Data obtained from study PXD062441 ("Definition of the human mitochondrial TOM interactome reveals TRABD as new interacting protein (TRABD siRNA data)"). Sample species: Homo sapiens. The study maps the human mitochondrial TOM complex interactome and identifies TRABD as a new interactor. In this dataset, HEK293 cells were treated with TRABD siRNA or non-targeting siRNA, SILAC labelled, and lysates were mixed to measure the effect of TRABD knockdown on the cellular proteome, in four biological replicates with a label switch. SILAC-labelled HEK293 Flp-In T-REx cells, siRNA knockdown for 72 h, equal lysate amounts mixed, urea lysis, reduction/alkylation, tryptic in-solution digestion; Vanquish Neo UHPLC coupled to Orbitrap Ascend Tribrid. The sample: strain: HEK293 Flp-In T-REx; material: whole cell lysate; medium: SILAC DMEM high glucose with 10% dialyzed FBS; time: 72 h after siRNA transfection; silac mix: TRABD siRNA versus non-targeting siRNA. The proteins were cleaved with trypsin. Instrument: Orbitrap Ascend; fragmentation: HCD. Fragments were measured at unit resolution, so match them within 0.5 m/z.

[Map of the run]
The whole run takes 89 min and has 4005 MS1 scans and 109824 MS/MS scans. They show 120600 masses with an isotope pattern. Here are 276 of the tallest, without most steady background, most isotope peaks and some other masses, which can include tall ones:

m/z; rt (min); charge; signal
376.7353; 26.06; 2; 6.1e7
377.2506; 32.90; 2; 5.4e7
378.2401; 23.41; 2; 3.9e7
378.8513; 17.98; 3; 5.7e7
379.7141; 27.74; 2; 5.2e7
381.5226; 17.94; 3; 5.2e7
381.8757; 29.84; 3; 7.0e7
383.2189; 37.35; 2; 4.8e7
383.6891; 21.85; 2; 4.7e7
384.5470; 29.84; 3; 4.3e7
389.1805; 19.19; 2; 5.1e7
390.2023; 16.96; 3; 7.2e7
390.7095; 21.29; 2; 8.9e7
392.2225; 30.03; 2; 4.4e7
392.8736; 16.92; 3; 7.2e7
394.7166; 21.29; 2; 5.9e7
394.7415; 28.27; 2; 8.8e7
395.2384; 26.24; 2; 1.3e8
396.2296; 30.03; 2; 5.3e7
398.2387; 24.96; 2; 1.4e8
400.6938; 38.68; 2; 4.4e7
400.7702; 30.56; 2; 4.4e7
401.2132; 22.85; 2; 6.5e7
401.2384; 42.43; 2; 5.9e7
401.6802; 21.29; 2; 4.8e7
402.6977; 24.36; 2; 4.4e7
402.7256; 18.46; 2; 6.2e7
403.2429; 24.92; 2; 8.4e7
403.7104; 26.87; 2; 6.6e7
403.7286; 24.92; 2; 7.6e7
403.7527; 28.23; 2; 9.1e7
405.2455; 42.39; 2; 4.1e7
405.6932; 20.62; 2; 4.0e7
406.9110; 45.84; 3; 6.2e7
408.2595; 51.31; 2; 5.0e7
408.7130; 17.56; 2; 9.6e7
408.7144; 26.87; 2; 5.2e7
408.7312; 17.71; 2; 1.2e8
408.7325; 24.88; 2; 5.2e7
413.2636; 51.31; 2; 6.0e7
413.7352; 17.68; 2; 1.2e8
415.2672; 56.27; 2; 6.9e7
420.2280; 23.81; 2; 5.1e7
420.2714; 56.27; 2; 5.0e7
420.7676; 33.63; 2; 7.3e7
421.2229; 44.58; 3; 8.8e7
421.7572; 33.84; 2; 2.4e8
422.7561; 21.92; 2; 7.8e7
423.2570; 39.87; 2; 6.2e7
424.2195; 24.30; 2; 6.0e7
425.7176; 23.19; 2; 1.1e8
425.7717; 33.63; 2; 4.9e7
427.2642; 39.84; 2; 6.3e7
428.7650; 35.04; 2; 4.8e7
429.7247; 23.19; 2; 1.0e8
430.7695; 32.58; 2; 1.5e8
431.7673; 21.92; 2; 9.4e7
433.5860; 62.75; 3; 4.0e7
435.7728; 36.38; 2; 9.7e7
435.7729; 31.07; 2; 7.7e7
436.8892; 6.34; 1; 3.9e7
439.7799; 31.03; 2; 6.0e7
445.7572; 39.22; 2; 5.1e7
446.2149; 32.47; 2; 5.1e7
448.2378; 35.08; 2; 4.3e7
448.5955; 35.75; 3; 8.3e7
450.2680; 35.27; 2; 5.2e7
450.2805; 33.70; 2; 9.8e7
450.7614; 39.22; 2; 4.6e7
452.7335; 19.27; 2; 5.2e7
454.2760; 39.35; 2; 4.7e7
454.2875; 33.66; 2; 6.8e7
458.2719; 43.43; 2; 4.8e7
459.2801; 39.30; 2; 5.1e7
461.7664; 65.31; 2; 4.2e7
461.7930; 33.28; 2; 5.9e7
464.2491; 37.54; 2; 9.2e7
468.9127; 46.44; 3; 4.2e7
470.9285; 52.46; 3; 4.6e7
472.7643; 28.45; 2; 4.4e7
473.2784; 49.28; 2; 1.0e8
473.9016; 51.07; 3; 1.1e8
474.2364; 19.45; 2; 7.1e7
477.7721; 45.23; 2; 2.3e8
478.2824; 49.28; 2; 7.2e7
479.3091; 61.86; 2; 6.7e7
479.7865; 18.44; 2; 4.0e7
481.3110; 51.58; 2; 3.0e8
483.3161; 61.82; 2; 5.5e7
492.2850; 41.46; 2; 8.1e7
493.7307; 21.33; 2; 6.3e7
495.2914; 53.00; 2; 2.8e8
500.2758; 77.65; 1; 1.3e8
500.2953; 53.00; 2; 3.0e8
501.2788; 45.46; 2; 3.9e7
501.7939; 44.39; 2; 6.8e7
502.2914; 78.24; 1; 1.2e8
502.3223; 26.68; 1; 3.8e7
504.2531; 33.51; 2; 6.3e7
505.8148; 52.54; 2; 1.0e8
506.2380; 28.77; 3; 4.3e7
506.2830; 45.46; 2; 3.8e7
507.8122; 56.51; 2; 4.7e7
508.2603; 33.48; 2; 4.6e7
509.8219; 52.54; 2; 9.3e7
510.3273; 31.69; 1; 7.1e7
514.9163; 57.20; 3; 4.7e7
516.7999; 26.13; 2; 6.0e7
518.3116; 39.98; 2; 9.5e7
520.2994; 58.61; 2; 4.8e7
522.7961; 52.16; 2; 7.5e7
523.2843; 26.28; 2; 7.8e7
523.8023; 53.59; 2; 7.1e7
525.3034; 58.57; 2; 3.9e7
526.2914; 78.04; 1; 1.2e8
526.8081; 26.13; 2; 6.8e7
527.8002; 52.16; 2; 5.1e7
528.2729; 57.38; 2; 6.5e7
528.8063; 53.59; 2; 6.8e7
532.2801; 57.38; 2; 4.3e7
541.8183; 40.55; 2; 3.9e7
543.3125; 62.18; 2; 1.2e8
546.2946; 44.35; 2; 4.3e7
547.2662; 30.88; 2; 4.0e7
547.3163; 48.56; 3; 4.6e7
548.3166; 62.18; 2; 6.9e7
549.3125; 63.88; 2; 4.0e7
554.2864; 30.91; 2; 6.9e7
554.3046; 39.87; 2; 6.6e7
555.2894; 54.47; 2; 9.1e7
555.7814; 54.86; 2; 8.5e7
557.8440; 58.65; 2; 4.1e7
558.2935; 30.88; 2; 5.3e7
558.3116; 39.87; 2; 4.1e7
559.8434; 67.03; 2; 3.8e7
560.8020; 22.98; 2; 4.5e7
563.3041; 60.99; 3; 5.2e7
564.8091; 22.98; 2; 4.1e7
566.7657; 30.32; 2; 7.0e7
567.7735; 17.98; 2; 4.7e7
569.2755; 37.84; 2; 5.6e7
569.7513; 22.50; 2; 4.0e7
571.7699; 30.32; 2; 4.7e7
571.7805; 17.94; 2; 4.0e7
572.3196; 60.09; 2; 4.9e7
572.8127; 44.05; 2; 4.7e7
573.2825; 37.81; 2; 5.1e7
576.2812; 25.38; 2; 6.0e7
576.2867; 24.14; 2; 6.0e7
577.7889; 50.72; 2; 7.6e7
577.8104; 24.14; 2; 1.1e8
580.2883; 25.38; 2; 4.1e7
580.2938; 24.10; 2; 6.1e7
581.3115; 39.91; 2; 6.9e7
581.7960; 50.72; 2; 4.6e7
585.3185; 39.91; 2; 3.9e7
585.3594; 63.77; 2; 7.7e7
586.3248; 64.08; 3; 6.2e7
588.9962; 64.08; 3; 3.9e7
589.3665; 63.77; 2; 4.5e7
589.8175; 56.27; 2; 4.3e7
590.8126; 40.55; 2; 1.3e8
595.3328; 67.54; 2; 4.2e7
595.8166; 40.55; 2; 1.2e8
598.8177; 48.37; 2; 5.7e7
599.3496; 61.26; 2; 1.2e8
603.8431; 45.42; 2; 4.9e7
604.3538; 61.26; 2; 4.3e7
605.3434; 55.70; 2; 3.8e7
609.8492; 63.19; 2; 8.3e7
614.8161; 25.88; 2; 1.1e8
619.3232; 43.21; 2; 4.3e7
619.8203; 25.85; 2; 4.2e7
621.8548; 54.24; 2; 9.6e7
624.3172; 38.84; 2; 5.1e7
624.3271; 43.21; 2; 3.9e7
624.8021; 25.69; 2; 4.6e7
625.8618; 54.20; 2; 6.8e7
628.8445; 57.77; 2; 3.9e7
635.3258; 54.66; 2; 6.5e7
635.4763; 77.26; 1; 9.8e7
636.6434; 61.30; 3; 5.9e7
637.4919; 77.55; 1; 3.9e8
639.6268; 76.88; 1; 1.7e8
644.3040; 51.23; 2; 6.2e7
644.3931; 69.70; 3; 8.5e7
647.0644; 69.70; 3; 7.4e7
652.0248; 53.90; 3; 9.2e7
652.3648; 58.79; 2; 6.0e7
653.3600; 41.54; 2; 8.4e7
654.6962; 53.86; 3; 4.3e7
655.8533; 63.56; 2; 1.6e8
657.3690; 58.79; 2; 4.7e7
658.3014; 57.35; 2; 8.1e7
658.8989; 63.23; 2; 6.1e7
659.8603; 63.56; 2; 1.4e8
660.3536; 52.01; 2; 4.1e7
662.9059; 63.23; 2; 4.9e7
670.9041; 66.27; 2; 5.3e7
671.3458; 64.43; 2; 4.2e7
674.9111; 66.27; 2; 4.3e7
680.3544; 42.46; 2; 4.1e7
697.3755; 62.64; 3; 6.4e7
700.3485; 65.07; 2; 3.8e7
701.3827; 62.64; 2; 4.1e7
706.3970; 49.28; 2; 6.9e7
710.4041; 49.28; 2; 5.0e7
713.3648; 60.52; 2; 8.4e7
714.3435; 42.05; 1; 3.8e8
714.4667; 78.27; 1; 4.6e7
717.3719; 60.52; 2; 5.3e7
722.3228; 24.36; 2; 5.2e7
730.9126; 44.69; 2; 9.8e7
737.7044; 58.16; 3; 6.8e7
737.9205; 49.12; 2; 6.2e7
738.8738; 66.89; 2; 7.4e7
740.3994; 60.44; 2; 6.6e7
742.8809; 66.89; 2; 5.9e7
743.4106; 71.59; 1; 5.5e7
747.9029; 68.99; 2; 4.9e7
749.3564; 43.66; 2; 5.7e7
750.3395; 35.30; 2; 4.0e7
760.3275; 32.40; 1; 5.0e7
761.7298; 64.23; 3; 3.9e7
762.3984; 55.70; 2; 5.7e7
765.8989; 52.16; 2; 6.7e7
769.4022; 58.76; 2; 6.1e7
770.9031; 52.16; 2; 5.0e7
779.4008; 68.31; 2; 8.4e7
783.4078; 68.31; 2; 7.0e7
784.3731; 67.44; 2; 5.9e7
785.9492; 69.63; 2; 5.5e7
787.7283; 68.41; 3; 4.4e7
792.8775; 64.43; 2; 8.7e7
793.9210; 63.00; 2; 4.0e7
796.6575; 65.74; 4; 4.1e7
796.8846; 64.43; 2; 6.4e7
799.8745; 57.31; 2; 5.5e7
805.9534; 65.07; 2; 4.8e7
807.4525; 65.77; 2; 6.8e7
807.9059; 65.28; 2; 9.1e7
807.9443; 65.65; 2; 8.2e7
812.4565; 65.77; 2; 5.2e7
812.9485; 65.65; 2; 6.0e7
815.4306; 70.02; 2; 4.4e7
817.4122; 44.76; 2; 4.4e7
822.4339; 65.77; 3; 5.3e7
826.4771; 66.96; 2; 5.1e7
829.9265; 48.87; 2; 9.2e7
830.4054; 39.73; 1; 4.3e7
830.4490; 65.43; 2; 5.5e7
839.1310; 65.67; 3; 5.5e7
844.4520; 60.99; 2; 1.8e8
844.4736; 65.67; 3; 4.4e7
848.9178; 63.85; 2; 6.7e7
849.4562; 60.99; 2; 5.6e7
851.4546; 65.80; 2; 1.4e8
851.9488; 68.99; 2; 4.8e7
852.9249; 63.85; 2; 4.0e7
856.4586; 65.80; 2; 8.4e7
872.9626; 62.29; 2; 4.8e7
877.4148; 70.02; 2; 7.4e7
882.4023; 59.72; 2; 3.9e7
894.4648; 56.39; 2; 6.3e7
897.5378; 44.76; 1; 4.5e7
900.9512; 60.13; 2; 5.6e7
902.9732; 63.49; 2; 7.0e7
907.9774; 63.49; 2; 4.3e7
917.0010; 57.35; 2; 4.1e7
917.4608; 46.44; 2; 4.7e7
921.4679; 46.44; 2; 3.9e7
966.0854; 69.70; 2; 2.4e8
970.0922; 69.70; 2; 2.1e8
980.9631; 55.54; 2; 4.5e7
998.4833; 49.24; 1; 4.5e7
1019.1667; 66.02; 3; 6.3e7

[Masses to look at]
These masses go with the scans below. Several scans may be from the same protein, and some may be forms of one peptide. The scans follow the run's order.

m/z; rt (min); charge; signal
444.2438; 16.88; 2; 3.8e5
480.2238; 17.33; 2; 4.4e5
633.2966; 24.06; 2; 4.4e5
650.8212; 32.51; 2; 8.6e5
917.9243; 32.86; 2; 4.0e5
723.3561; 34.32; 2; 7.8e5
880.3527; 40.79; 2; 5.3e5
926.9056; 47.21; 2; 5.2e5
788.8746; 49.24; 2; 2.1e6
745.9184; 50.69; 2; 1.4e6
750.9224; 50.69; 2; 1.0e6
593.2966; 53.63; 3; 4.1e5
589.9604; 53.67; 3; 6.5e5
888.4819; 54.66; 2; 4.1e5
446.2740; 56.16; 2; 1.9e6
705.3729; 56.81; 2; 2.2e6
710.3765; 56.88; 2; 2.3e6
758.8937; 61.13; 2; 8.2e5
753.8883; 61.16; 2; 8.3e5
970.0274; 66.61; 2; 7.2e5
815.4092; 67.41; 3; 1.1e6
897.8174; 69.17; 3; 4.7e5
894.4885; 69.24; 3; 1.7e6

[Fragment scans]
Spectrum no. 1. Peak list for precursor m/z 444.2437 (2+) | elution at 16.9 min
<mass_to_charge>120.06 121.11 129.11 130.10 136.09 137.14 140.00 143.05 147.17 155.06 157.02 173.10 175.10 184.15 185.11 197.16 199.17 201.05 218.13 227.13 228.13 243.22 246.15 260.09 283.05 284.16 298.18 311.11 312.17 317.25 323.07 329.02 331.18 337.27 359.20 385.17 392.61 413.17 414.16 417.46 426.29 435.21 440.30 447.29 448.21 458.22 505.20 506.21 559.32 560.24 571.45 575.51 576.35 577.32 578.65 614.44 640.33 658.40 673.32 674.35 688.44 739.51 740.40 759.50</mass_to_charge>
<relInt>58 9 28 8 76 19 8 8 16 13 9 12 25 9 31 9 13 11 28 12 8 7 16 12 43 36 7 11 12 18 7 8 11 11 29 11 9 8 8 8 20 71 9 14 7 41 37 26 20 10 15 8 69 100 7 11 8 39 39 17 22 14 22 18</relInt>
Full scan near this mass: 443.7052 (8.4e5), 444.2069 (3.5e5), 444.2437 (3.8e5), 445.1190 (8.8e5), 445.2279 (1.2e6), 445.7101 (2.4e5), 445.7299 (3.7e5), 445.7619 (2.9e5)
Ions assigned: [(185.11, "y1"), (317.25, "b3"), (359.20, "y3"), (413.17, "b4-NH3"), (435.21, "prec-H2O^2"), (440.30, "y4-H2O"), (458.22, "y4"), (571.45, "y5"), (640.33, "y6-H2O"), (658.40, "y6"), (759.50, "y7")]
Best candidate: QTSLVSSR(+10) (confidence 99%)

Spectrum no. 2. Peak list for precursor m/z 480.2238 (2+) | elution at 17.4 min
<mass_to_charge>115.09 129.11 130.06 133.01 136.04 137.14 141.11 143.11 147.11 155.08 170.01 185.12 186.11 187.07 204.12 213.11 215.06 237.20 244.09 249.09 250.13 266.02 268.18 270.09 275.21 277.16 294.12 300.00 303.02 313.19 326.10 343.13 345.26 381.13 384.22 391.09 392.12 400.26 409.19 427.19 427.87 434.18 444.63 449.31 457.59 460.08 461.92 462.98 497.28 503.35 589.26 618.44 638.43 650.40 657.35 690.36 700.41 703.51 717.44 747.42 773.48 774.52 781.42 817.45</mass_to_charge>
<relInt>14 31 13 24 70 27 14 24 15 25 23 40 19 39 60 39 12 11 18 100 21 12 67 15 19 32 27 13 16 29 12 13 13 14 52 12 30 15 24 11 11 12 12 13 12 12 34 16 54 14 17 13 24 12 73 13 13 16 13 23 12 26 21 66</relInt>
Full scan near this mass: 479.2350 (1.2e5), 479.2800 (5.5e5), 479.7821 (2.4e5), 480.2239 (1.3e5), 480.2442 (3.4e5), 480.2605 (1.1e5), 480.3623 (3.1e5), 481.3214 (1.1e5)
Ions assigned: [(115.09, "a2"), (143.11, "b2"), (185.12, "y1"), (249.09, "y5^2"), (275.21, "a3"), (303.02, "b3"), (313.19, "y3"), (384.22, "y4"), (409.19, "y7^2"), (497.28, "y5"), (657.35, "y6"), (817.45, "y7")]
Best candidate: AAC(cam)C(cam)LAGAR(+10) (confidence 99%)

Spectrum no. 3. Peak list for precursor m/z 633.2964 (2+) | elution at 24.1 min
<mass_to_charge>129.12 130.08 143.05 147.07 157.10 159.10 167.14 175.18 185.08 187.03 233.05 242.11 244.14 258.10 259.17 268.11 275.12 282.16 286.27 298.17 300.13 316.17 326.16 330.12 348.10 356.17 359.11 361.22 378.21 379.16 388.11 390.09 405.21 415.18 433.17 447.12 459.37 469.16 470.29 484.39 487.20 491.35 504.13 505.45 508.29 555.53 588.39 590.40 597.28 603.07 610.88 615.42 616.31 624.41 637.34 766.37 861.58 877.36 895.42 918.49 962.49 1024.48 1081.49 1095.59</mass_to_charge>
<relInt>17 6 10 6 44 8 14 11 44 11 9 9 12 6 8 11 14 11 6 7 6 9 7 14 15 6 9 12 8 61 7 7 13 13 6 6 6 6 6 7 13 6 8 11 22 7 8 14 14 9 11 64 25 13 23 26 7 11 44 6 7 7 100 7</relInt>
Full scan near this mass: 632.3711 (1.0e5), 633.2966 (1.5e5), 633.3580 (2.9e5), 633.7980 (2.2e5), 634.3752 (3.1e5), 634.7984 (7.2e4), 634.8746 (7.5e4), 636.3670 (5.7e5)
Ions assigned: [(157.10, "a2"), (167.14, "b2-H2O or y1-H2O"), (185.08, "y1 or b2"), (242.11, "b3"), (282.16, "y2"), (361.22, "y3-H2O"), (379.16, "y3"), (491.35, "y4-NH3"), (508.29, "y4"), (624.41, "prec-H2O^2"), (637.34, "y5"), (766.37, "y6"), (877.36, "y7-H2O"), (895.42, "y7"), (1024.48, "y8"), (1081.49, "y9")]
Best candidate: ALGEEEEEPPR(+10) (confidence 99%)

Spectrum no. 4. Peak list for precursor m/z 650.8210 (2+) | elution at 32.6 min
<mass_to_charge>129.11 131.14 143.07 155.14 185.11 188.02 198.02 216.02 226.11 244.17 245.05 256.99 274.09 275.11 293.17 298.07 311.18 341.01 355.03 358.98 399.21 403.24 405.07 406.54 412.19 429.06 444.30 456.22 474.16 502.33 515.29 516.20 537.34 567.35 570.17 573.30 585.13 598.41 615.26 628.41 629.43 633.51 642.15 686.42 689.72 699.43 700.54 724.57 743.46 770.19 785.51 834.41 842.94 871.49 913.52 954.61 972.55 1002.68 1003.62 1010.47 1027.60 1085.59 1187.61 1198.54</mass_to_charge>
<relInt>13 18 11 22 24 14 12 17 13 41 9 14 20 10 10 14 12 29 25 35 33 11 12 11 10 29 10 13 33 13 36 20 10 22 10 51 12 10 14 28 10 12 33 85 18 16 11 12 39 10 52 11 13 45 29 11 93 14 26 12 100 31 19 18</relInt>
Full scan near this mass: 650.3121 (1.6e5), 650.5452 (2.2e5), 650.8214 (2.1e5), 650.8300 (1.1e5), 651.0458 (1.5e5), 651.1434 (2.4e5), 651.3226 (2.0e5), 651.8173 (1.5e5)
Ions assigned: [(185.11, "y1"), (274.09, "b2"), (456.22, "y3-H2O"), (474.16, "y3"), (573.30, "y4"), (615.26, "b5"), (642.15, "prec-H2O^2"), (686.42, "y5"), (785.51, "y6"), (913.52, "y7"), (1010.47, "y8-NH3"), (1027.60, "y8"), (1187.61, "y9")]
Best candidate: IC(cam)NQVLVC(cam)ER(+10) (confidence 99%)

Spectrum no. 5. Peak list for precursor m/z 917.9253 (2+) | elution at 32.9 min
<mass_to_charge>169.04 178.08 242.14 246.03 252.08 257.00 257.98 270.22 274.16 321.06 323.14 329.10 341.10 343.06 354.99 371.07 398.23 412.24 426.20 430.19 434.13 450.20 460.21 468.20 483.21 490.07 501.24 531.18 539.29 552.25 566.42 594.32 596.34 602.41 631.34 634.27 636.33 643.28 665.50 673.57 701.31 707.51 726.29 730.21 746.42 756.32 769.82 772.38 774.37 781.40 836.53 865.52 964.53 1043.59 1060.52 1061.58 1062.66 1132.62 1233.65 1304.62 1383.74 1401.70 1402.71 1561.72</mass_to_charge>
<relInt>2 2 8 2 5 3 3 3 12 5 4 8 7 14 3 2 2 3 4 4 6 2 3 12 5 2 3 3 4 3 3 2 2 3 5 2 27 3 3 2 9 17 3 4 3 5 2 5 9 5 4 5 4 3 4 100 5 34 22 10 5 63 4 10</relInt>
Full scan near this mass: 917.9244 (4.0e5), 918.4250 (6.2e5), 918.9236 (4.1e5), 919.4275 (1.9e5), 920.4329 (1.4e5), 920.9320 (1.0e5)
Ions assigned: [(242.14, "y2"), (274.16, "b2"), (371.07, "y3"), (434.13, "b3"), (450.20, "y4-H2O"), (468.20, "y4"), (531.18, "b4"), (539.29, "y5"), (636.33, "y6"), (701.31, "y14^2"), (707.51, "y7"), (746.42, "a7"), (756.32, "b7-H2O"), (774.37, "b7"), (781.40, "y15^2"), (836.53, "y8"), (964.53, "y9"), (1043.59, "y10-H2O"), (1061.58, "y10"), (1062.66, "y10 M+1"), (1132.62, "y11"), (1233.65, "y12"), (1304.62, "y13"), (1383.74, "y14-H2O"), (1401.70, "y14"), (1402.71, "y14 M+1"), (1561.72, "y15")]
Best candidate: LC(cam)C(cam)PATAPQEAPAPEGR(+10) (confidence 99%)

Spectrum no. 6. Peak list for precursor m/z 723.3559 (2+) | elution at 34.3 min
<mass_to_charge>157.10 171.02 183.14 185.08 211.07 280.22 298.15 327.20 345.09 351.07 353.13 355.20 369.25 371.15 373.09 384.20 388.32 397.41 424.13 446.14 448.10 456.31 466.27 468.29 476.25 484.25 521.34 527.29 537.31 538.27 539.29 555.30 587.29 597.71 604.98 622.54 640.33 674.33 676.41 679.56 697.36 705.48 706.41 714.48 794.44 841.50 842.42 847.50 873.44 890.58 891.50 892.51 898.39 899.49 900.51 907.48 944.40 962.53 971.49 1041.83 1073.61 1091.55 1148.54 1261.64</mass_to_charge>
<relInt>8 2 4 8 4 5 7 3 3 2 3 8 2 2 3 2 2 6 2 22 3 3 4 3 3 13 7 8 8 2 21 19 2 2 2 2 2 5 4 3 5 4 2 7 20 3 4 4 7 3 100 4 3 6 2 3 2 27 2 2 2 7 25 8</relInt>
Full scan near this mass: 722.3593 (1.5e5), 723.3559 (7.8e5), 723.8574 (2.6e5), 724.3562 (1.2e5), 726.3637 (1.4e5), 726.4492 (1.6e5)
Ions assigned: [(157.10, "a2"), (185.08, "b2 or y1"), (280.22, "b3-H2O"), (298.15, "b3"), (345.09, "y2"), (355.20, "b4"), (424.13, "y3-H2O"), (446.14, "y8^2"), (456.31, "a5"), (466.27, "b5-H2O"), (484.25, "b5"), (521.34, "y4-H2O"), (527.29, "a6"), (537.31, "b6-H2O"), (539.29, "y4"), (555.30, "b6"), (640.33, "y5"), (697.36, "y6"), (714.48, "prec-H2O^2"), (794.44, "y7"), (873.44, "y8-H2O"), (891.50, "y8"), (892.51, "y8 M+1"), (907.48, "b10"), (944.40, "y9-H2O"), (962.53, "y9"), (1091.55, "y10"), (1148.54, "y11")]
Best candidate: SPLGEAPPGTPPC(cam)R(+10) (confidence 99%)

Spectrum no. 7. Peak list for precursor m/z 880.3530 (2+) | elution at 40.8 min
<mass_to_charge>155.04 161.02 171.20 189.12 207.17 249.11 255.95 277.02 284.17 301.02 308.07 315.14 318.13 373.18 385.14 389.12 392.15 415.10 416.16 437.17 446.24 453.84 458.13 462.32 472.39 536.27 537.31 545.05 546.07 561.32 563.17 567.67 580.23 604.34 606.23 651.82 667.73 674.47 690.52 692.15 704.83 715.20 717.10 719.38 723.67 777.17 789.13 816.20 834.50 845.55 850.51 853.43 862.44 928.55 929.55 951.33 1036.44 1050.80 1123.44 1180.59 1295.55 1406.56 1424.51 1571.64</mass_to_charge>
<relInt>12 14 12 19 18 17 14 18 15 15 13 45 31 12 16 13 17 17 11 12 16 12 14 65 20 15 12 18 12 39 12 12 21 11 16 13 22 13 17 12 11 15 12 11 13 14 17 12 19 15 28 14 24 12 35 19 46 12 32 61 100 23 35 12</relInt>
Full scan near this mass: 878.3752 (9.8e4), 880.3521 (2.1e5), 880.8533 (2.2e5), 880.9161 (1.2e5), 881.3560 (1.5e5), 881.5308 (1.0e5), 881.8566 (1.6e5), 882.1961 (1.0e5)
Ions assigned: [(155.04, "y1"), (161.02, "a2"), (171.20, "b2-H2O"), (189.12, "b2"), (308.07, "a3"), (315.14, "y2"), (318.13, "b3-H2O"), (437.17, "a4"), (462.32, "y3"), (561.32, "y4"), (580.23, "b5"), (850.51, "y6"), (1036.44, "y8"), (1123.44, "y9"), (1180.59, "y10"), (1295.55, "y11"), (1406.56, "y12-H2O"), (1424.51, "y12"), (1571.64, "y13")]
Best candidate: TSFEDGSGEC(cam)EVFC(cam)K(+8) (confidence 99%)

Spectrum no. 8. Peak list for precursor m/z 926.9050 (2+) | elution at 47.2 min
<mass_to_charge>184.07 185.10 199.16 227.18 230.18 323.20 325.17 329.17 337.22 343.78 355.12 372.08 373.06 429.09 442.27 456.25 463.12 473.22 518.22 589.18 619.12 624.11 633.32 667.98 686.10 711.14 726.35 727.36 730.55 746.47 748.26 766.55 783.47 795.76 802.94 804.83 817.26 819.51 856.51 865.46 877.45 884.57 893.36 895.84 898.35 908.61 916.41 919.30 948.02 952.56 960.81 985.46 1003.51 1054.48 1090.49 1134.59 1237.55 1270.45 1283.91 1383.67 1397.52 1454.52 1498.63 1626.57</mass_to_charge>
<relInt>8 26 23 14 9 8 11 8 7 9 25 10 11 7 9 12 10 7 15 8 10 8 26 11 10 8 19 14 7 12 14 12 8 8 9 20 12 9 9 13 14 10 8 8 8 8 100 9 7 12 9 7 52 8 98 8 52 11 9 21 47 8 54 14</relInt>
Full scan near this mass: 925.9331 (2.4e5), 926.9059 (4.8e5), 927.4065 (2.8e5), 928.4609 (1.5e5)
Ions assigned: [(185.10, "y1"), (199.16, "a2"), (227.18, "b2"), (337.22, "b3-H2O"), (355.12, "b3"), (456.25, "b4"), (518.22, "y4"), (633.32, "y5"), (746.47, "b6-NH3"), (748.26, "y6"), (804.83, "y14-H2O^2"), (819.51, "y7"), (898.35, "y8-H2O"), (916.41, "y8"), (985.46, "y9-H2O"), (1003.51, "y9"), (1090.49, "y10"), (1237.55, "y11"), (1397.52, "y12"), (1498.63, "y13"), (1626.57, "y14")]
Best candidate: LLQTC(cam)FSSPADDSMDR(+10) (confidence 99%)

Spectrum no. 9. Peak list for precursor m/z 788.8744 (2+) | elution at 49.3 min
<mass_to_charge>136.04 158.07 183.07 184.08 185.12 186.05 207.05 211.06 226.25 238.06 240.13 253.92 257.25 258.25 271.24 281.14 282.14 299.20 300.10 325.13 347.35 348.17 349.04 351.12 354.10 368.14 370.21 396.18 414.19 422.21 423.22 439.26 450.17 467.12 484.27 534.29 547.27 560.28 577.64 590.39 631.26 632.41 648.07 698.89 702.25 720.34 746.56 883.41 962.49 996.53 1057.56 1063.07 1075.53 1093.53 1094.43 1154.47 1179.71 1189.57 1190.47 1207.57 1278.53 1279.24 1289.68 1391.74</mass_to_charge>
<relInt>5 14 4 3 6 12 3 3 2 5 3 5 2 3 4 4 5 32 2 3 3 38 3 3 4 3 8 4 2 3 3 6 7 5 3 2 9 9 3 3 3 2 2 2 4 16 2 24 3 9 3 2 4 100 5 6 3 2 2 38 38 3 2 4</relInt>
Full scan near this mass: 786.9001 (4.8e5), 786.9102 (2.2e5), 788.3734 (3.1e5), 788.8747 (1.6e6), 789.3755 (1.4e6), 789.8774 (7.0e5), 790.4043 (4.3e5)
Ions assigned: [(136.04, "immonium Y"), (158.07, "a2"), (185.12, "y1"), (186.05, "b2"), (271.24, "a3"), (281.14, "b3-H2O"), (282.14, "b3-NH3"), (299.20, "b3"), (348.17, "y2"), (370.21, "b4"), (484.27, "b5"), (547.27, "y8^2"), (560.28, "y4"), (702.25, "y5-H2O"), (720.34, "y5"), (883.41, "y6"), (996.53, "y7"), (1075.53, "y8-H2O"), (1093.53, "y8"), (1094.43, "y8 M+1"), (1189.57, "y9-H2O"), (1207.57, "y9"), (1278.53, "y10"), (1391.74, "y11")]
Best candidate: NALANPLYC(cam)PDYR(+10) (confidence 99%)

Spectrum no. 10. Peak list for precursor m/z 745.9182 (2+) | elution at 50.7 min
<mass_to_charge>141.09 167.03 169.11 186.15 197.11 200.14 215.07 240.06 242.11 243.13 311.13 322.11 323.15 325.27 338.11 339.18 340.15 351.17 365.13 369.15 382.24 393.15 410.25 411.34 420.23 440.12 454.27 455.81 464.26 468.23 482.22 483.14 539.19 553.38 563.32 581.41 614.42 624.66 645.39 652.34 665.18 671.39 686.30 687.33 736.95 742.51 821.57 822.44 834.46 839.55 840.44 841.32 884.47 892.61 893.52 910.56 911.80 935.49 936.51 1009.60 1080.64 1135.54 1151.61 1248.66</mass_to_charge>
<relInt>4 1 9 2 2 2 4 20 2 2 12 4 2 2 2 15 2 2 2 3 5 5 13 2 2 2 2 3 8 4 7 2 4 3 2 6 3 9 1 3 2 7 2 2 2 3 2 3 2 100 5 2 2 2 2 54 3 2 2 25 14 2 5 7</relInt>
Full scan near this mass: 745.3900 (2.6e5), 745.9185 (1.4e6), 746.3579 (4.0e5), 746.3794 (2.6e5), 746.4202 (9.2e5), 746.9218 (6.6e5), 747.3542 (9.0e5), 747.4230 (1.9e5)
Ions assigned: [(215.07, "a2"), (243.13, "b2"), (322.11, "b3-H2O"), (393.15, "b4-H2O"), (454.27, "a5"), (455.81, "y10^2"), (464.26, "b5-H2O"), (482.22, "b5"), (483.14, "b5 M+1"), (553.38, "a6"), (581.41, "b6"), (614.42, "y6"), (624.66, "y14^2 or a7"), (652.34, "b7"), (671.39, "y7"), (736.95, "prec-H2O^2"), (742.51, "y8"), (822.44, "y9-NH3"), (839.55, "y9"), (840.44, "y9 M+1"), (892.61, "y10-H2O"), (910.56, "y10"), (1009.60, "y11"), (1080.64, "y12"), (1151.61, "y13"), (1248.66, "y14")]
Best candidate: ELPAAVAPAGPASLAR (confidence 99%)

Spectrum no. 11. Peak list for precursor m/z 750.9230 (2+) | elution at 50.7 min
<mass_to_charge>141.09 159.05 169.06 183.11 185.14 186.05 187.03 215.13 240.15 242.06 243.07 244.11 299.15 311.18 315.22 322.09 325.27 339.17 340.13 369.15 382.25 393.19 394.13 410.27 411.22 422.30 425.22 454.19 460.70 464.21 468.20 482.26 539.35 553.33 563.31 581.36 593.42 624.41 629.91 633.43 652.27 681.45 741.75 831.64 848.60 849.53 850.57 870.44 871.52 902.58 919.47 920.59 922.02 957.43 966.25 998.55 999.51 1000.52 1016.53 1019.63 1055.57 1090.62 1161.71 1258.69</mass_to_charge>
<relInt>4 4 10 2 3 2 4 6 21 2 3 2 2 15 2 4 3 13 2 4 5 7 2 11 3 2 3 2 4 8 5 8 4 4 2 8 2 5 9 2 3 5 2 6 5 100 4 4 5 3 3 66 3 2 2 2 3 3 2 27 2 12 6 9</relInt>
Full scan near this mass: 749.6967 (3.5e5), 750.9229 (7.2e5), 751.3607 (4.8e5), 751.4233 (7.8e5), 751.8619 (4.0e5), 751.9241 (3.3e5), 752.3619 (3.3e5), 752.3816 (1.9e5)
Against scan 10, the neutral mass is about 10.01 Da heavier. Recurring here: scan 10's b2, b5, b6 and b7. Moved by the same mass: scan 10's y7 to 681.45, y9 to 849.53, y10 to 920.59, y11 to 1019.63, y12 to 1090.62.
Ions assigned: [(185.14, "y1"), (215.13, "a2"), (243.07, "b2"), (369.15, "y3"), (393.19, "b4-H2O"), (394.13, "b4-H2O M+1"), (411.22, "b4"), (464.21, "b5-H2O"), (482.26, "b5"), (553.33, "a6"), (563.31, "b6-H2O"), (581.36, "b6"), (629.91, "y14^2"), (652.27, "b7"), (681.45, "y7"), (849.53, "y9"), (850.57, "y9 M+1"), (902.58, "y10-H2O"), (920.59, "y10"), (1019.63, "y11"), (1090.62, "y12"), (1161.71, "y13"), (1258.69, "y14")]
Best candidate: ELPAAVAPAGPASLAR(+10) (confidence 99%)

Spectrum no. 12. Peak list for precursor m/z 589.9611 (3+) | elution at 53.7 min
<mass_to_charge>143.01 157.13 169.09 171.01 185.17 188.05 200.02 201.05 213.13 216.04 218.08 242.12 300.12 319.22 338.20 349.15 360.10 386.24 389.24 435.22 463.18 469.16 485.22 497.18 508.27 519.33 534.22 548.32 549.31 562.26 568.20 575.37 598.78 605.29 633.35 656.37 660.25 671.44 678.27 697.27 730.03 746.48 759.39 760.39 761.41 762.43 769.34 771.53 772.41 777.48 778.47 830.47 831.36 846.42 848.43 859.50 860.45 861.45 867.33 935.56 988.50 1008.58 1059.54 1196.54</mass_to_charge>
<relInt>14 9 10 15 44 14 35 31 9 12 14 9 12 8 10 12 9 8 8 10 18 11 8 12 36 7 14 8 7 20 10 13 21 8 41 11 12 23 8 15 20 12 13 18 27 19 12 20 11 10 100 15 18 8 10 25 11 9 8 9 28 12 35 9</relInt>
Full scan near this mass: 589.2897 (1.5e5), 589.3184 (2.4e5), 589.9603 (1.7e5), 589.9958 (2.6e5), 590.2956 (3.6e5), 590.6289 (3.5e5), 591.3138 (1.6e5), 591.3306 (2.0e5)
Ions assigned: [(157.13, "y1-H2O"), (185.17, "a2"), (213.13, "b2"), (338.20, "y2"), (508.27, "y4"), (519.33, "y13^3"), (598.78, "y10^2"), (656.37, "y11^2"), (671.44, "y5"), (730.03, "y12^2"), (772.41, "y6"), (778.47, "y13^2"), (859.50, "y7"), (860.45, "y7 M+1"), (988.50, "y8"), (1059.54, "y9"), (1196.54, "y10")]
Best candidate: LVPFDHAESTYGLYR (confidence 99%)

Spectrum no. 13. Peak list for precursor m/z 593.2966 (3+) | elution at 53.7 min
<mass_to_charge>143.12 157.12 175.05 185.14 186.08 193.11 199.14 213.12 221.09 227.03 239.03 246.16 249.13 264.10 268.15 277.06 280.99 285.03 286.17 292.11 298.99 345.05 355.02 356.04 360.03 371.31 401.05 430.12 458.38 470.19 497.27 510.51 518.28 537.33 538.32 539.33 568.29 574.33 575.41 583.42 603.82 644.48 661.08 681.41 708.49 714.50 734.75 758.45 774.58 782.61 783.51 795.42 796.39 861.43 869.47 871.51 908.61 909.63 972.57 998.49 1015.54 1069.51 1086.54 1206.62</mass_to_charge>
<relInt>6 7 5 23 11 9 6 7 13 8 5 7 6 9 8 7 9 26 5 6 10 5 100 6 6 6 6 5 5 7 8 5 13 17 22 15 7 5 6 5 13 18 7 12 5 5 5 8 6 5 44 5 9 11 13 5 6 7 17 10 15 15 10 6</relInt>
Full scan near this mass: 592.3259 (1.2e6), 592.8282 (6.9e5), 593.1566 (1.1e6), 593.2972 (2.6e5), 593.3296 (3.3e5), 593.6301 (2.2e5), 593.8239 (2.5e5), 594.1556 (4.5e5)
Against scan 12, this peptide measures about 10.01 Da heavier. The peaks in common include scan 12's b2. Moved by the same mass: scan 12's y4 to 518.28, y5 to 681.41, y7 to 869.47, y8 to 998.49, y9 to 1069.51.
Ions assigned: [(185.14, "y1"), (213.12, "b2"), (355.02, "b6^2"), (518.28, "y4"), (603.82, "y10^2"), (681.41, "y5"), (783.51, "y13^2"), (869.47, "y7"), (998.49, "y8"), (1069.51, "y9"), (1206.62, "y10")]
Best candidate: LVPFDHAESTYGLYR(+10) (confidence 99%)

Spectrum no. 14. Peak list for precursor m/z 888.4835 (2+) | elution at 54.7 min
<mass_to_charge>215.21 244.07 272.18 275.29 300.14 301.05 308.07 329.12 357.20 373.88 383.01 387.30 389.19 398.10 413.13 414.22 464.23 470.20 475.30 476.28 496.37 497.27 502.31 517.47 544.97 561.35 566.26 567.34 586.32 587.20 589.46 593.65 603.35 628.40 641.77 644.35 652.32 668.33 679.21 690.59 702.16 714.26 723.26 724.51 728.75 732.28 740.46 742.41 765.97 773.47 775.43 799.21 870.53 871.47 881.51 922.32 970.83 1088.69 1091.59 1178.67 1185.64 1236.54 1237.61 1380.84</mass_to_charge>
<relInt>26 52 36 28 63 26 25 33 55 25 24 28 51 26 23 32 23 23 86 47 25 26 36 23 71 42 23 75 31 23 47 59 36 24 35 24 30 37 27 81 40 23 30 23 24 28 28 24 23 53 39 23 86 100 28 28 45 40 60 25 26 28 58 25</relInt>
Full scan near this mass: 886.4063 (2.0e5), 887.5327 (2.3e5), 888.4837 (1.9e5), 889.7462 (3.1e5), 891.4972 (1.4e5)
Ions assigned: [(244.07, "b2"), (329.12, "a3"), (357.20, "b3"), (383.01, "y3"), (470.20, "y4 or b4"), (567.34, "y5"), (668.33, "b6-NH3"), (881.51, "y8"), (1091.59, "y10"), (1178.67, "y11")]
Best candidate: NEIIQSPISQVPSVEK(+8) (confidence 99%)

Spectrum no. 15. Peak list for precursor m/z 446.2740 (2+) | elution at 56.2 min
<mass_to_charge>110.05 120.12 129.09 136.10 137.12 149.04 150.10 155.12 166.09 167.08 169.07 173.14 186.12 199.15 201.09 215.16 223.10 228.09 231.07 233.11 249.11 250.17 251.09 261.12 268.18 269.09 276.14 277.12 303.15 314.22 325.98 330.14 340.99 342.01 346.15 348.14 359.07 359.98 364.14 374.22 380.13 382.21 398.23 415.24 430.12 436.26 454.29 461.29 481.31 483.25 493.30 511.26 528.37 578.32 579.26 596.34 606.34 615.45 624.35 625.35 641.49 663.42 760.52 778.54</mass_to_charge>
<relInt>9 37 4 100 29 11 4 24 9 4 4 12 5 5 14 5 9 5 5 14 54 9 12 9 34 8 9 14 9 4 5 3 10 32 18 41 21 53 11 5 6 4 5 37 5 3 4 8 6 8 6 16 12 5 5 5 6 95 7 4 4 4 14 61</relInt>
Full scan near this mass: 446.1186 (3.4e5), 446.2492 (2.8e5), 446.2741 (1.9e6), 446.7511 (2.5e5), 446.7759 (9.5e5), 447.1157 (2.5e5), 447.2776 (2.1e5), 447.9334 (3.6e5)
Ions assigned: [(120.12, "immonium F"), (136.10, "immonium Y"), (155.12, "y1"), (249.11, "a2"), (251.09, "y2-NH3"), (268.18, "y2"), (277.12, "b2"), (346.15, "b3-H2O"), (364.14, "b3"), (398.23, "y3-NH3"), (415.24, "y3"), (528.37, "y4"), (596.34, "a5"), (606.34, "b5-H2O"), (615.45, "y5"), (624.35, "b5"), (625.35, "b5 M+1"), (778.54, "y6")]
Best candidate: LYSLFLK(+8) (confidence 98%)

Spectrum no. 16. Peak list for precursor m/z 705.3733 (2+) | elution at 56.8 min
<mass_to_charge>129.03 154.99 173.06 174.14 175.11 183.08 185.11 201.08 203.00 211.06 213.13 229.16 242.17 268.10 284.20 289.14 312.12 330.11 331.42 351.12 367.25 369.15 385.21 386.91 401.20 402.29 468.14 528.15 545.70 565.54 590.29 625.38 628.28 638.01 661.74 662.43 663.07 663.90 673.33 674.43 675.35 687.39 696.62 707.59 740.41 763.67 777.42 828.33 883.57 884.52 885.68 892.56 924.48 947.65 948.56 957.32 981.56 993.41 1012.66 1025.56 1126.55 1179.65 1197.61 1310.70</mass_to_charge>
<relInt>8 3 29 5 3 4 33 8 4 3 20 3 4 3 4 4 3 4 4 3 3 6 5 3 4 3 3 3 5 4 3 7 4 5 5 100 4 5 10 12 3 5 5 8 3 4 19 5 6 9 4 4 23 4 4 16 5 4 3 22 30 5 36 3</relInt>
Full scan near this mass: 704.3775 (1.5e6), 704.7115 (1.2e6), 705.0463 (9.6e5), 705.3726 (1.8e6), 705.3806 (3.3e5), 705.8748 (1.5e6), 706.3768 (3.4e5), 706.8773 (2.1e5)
Ions assigned: [(175.11, "y1"), (185.11, "a2"), (213.13, "b2"), (284.20, "b3"), (289.14, "y3"), (367.25, "b4-H2O"), (402.29, "y4"), (662.43, "y6"), (777.42, "y7"), (924.48, "y8"), (1025.56, "y9"), (1126.55, "y10"), (1179.65, "y11-H2O"), (1197.61, "y11"), (1310.70, "y12")]
Best candidate: VLATTFDPYLGGR (confidence 99%)

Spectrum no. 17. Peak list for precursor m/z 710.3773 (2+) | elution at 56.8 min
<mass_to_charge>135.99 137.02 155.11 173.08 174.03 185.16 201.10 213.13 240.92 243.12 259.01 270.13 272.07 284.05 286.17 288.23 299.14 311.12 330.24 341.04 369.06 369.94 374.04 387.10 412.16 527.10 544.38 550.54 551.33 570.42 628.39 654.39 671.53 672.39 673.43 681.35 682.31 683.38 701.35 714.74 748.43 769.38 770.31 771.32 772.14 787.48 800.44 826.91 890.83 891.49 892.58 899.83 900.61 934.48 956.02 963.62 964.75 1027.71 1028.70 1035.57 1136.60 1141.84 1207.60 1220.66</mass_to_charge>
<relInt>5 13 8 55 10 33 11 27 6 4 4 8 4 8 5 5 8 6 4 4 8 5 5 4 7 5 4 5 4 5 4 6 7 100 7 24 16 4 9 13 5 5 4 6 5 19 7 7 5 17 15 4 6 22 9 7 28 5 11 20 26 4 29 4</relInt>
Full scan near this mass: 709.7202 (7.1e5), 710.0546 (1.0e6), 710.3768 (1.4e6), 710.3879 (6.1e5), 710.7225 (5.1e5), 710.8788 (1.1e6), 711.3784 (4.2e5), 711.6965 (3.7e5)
Against scan 16, this peptide measures about 10.01 Da heavier. The peaks in common include that scan's b2. Shifted by that mass: that scan's y3 to 299.14, y4 to 412.16, y6 to 672.39, y7 to 787.48, y8 to 934.48.
Ions assigned: [(135.99, "immonium Y"), (185.16, "y1 or a2"), (213.13, "b2"), (299.14, "y3"), (412.16, "y4"), (654.39, "y6-H2O"), (672.39, "y6"), (673.43, "y6 M+1"), (701.35, "prec-H2O^2"), (748.43, "b7"), (769.38, "y7-H2O"), (787.48, "y7"), (934.48, "y8"), (1035.57, "y9"), (1136.60, "y10"), (1207.60, "y11")]
Best candidate: VLATTFDPYLGGR(+10) (confidence 99%)

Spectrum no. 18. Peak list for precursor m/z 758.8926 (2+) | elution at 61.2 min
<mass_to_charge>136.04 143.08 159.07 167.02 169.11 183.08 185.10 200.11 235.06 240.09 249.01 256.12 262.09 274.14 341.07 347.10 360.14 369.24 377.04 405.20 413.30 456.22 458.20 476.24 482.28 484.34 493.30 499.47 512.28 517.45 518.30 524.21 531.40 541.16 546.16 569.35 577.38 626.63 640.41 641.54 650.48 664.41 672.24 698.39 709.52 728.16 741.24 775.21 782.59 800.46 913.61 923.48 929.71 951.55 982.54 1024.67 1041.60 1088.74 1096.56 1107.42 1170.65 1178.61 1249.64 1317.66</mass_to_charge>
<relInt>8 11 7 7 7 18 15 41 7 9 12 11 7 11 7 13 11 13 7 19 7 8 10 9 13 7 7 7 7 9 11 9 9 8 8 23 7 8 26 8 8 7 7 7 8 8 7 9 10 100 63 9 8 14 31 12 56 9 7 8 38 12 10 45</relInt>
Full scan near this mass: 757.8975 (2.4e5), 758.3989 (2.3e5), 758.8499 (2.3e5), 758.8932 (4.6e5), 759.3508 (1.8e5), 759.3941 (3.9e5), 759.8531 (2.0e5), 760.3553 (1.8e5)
Ions assigned: [(167.02, "y1-H2O"), (183.08, "b2-NH3"), (185.10, "y1"), (200.11, "b2"), (256.12, "y2"), (347.10, "b3"), (369.24, "y3"), (458.20, "b4-H2O"), (476.24, "b4"), (482.28, "y4"), (512.28, "y9-H2O^2"), (569.35, "y5"), (640.41, "y6"), (641.54, "y6 M+1"), (650.48, "y11-H2O^2"), (800.46, "y7"), (913.61, "y8"), (1041.60, "y9"), (1170.65, "y10"), (1317.66, "y11")]
Best candidate: AQFEQLC(cam)ASLLAR(+10) (confidence 99%)

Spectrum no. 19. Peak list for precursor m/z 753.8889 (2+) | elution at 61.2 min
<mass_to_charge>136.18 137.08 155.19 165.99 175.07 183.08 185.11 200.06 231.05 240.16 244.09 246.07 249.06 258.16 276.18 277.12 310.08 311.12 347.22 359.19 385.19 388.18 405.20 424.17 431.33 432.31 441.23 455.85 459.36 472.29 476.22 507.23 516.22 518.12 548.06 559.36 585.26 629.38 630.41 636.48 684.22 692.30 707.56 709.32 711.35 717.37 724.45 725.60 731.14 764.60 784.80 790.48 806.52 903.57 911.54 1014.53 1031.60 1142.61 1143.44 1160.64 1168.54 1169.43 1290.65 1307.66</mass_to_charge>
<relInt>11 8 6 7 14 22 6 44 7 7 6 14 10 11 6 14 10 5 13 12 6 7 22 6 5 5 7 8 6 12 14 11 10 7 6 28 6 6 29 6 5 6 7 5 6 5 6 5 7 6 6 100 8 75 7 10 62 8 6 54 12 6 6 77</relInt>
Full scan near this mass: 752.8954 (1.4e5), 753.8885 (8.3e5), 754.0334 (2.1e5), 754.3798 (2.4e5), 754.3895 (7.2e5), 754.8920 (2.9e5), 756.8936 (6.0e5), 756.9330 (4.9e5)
Compared with scan 18, the neutral mass is about 10.01 Da lighter. Recurring here: scan 18's b2, b3 and b4. Moved by the same mass: that scan's y1 to 175.07, y2 to 246.07, y3 to 359.19, y4 to 472.29, y5 to 559.36.
Ions assigned: [(175.07, "y1"), (183.08, "b2-NH3"), (200.06, "b2"), (246.07, "y2"), (347.22, "b3"), (359.19, "y3"), (472.29, "y4"), (476.22, "b4"), (516.22, "y9^2"), (559.36, "y5"), (630.41, "y6"), (717.37, "b6"), (790.48, "y7"), (903.57, "y8"), (1014.53, "y9-NH3"), (1031.60, "y9"), (1142.61, "y10-H2O"), (1143.44, "y10-H2O M+1"), (1160.64, "y10"), (1290.65, "y11-NH3"), (1307.66, "y11")]
Best candidate: AQFEQLC(cam)ASLLAR (confidence 99%)

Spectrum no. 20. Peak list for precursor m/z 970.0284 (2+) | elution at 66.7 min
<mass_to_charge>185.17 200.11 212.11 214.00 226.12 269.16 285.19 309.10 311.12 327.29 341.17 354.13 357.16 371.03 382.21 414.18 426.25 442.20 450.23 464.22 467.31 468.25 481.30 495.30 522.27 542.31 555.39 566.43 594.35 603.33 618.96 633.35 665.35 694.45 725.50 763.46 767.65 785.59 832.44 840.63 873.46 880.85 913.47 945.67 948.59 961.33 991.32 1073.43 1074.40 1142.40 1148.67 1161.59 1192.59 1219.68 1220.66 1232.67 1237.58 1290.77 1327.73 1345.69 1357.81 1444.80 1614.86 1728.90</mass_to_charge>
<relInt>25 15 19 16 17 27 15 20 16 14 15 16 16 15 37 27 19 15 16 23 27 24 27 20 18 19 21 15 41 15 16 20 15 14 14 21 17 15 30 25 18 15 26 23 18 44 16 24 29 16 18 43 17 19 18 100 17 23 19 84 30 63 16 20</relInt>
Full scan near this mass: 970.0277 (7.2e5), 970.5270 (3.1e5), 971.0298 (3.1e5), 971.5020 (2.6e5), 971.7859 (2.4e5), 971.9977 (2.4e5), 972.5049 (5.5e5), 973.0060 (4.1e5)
Ions assigned: [(185.17, "y1"), (354.13, "a4 or y3-NH3"), (382.21, "b4"), (450.23, "y4-H2O"), (467.31, "a5"), (468.25, "y4"), (495.30, "b5"), (555.39, "y5"), (566.43, "a6"), (594.35, "b6"), (832.44, "y7"), (913.47, "y17^2"), (1161.59, "y10"), (1232.67, "y11"), (1327.73, "y12-H2O"), (1345.69, "y12"), (1444.80, "y13"), (1614.86, "y15"), (1728.90, "y16")]
Best candidate: LPNGLVIASLENYSPVSR(+10) (confidence 99%)

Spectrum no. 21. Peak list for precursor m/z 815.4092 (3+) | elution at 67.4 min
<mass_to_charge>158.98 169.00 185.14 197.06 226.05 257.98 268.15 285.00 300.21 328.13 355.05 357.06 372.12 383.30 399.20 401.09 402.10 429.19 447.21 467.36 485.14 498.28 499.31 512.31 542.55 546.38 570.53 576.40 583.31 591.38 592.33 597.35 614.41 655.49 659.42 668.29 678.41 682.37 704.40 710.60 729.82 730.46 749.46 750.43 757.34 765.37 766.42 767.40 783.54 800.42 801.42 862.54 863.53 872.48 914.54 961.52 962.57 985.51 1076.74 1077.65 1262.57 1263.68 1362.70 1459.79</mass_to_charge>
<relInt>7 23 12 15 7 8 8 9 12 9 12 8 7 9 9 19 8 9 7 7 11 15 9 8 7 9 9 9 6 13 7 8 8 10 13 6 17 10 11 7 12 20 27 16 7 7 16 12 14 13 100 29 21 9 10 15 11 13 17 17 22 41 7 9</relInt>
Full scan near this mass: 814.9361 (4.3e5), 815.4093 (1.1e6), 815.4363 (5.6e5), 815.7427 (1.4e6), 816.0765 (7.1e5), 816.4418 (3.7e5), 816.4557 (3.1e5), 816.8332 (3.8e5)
Ions assigned: [(185.14, "a2"), (300.21, "a3"), (328.13, "b3"), (372.12, "y3"), (399.20, "b4"), (429.19, "y4"), (512.31, "b5"), (576.40, "y5"), (659.42, "b6"), (704.40, "y7"), (730.46, "b14^2"), (765.37, "y16^2"), (801.42, "y8"), (914.54, "y9"), (985.51, "y10"), (1459.79, "b14")]
Best candidate: VLDALFPC(cam)VQGGTTAIPGAFGC(cam)GK(+8) (confidence 99%)

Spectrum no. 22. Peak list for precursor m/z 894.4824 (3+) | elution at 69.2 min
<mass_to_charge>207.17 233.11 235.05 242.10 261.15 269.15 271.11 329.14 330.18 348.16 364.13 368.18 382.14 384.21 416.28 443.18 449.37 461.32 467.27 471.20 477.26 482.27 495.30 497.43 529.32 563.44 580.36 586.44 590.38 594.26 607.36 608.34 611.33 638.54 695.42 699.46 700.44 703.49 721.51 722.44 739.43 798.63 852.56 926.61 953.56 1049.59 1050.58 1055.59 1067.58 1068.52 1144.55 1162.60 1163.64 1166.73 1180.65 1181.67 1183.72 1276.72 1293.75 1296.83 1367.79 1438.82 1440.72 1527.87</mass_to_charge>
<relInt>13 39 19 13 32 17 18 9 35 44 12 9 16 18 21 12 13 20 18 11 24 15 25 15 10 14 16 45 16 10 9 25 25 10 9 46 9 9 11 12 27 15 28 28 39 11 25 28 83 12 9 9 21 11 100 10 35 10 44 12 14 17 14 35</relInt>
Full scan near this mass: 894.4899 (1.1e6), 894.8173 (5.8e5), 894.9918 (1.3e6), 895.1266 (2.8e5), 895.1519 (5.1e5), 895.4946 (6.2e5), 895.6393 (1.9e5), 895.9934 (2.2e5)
Ions assigned: [(271.11, "b3"), (384.21, "b4"), (416.28, "y4"), (497.43, "b5"), (529.32, "y5"), (586.44, "y6"), (699.46, "y7"), (700.44, "y7 M+1"), (798.63, "y8"), (926.61, "y9"), (1055.59, "y10"), (1144.55, "b11"), (1162.60, "b23^2"), (1183.72, "y11"), (1296.83, "y12"), (1367.79, "y13"), (1438.82, "y14")]
Best candidate: AAQLIGTC(cam)SQNVAAIQEQVLGLGALR (confidence 99%)

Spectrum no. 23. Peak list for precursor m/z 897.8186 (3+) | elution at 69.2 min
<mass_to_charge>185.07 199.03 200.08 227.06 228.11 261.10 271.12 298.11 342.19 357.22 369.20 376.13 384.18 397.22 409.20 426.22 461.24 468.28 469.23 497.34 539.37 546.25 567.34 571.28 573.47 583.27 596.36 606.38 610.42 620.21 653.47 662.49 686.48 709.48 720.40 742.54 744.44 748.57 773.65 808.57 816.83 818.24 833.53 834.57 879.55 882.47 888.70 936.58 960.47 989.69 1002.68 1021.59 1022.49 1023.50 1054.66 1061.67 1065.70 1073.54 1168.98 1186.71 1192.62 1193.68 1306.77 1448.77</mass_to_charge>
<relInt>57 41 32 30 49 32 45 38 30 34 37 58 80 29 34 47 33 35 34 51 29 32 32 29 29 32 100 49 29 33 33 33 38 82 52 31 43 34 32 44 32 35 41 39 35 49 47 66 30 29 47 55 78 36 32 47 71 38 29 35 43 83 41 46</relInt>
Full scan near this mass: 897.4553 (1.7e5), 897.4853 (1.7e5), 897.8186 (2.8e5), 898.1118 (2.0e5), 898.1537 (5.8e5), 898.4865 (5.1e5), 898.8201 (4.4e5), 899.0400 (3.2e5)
Against scan 22, this peptide measures about 10.01 Da heavier. The peaks in common include that scan's b3, b4 and b5. Shifted by that mass: scan 22's y4 to 426.22, y5 to 539.37, y6 to 596.36, y7 to 709.48, y8 to 808.57.
Ions assigned: [(185.07, "y1"), (271.12, "b3"), (298.11, "y2"), (369.20, "y3"), (384.18, "b4"), (426.22, "y4"), (497.34, "b5"), (539.37, "y5"), (596.36, "y6"), (709.48, "y7"), (808.57, "y8"), (936.58, "y9"), (1065.70, "y10"), (1193.68, "y11"), (1306.77, "y12"), (1448.77, "y14")]
Best candidate: AAQLIGTC(cam)SQNVAAIQEQVLGLGALR(+10) (confidence 99%)

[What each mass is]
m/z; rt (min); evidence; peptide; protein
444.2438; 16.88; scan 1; QTSLVSSR(+10); SNW1
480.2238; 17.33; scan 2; AAC(cam)C(cam)LAGAR(+10); PGLS
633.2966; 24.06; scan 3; ALGEEEEEPPR(+10); ZNF428
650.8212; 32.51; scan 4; IC(cam)NQVLVC(cam)ER(+10); SUCLA2
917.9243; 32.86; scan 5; LC(cam)C(cam)PATAPQEAPAPEGR(+10); ZNF428
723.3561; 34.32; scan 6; SPLGEAPPGTPPC(cam)R(+10); ZNF428
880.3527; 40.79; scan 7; TSFEDGSGEC(cam)EVFC(cam)K(+8); HSPA4L
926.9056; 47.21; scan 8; LLQTC(cam)FSSPADDSMDR(+10); HSPBP1
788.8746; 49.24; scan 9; NALANPLYC(cam)PDYR(+10); UQCRC2
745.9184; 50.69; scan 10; ELPAAVAPAGPASLAR; PGLS
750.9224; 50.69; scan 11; ELPAAVAPAGPASLAR(+10); PGLS
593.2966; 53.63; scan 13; LVPFDHAESTYGLYR(+10); PGLS
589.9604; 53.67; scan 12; LVPFDHAESTYGLYR; PGLS
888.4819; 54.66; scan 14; NEIIQSPISQVPSVEK(+8); ZFYVE16
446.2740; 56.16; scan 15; LYSLFLK(+8); SUCLA2 (or a close relative)
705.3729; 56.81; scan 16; VLATTFDPYLGGR; HSPA4L
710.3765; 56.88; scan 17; VLATTFDPYLGGR(+10); HSPA4L
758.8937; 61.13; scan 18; AQFEQLC(cam)ASLLAR(+10); HSPA4L
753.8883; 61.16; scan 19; AQFEQLC(cam)ASLLAR; HSPA4L
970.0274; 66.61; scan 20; LPNGLVIASLENYSPVSR(+10); UQCRC2
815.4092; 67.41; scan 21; VLDALFPC(cam)VQGGTTAIPGAFGC(cam)GK(+8); ATP6V1A
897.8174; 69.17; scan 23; AAQLIGTC(cam)SQNVAAIQEQVLGLGALR(+10); HSPBP1
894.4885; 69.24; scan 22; AAQLIGTC(cam)SQNVAAIQEQVLGLGALR; HSPBP1

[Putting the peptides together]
- Scans 2, 10, 11, 12 and 13: 3 peptides of 6-phosphogluconolactonase (PGLS, O95336). These scans cover residues 30-38, 57-72 and 82-96 of its 258 residues.
- Scans 3, 5 and 6: 3 peptides of Zinc finger protein 428 (ZNF428, Q96B54). These scans cover residues 99-140 of its 188 residues.
- Scans 4 and 15: 2 peptides of Succinate--CoA ligase [ADP-forming] subunit beta, mitochondrial (SUCLA2, Q9P2R7). These scans cover residues 151-160 and 243-249 of its 463 residues. 1 of the peptides could also come from a close relative.
- Scans 7, 16, 17, 18 and 19: 3 peptides of Heat shock 70 kDa protein 4L (HSPA4L, O95757). These scans cover residues 222-234, 304-316 and 408-422 of its 839 residues.
- Scans 8, 22 and 23: 2 peptides of Hsp70-binding protein 1 (HSPBP1, Q9NZL4). These scans cover residues 165-190 and 344-359 of its 359 residues.
- Scans 9 and 20: 2 peptides of Cytochrome b-c1 complex subunit 2, mitochondrial (UQCRC2, P22695). These scans cover residues 43-60 and 184-196 of its 453 residues.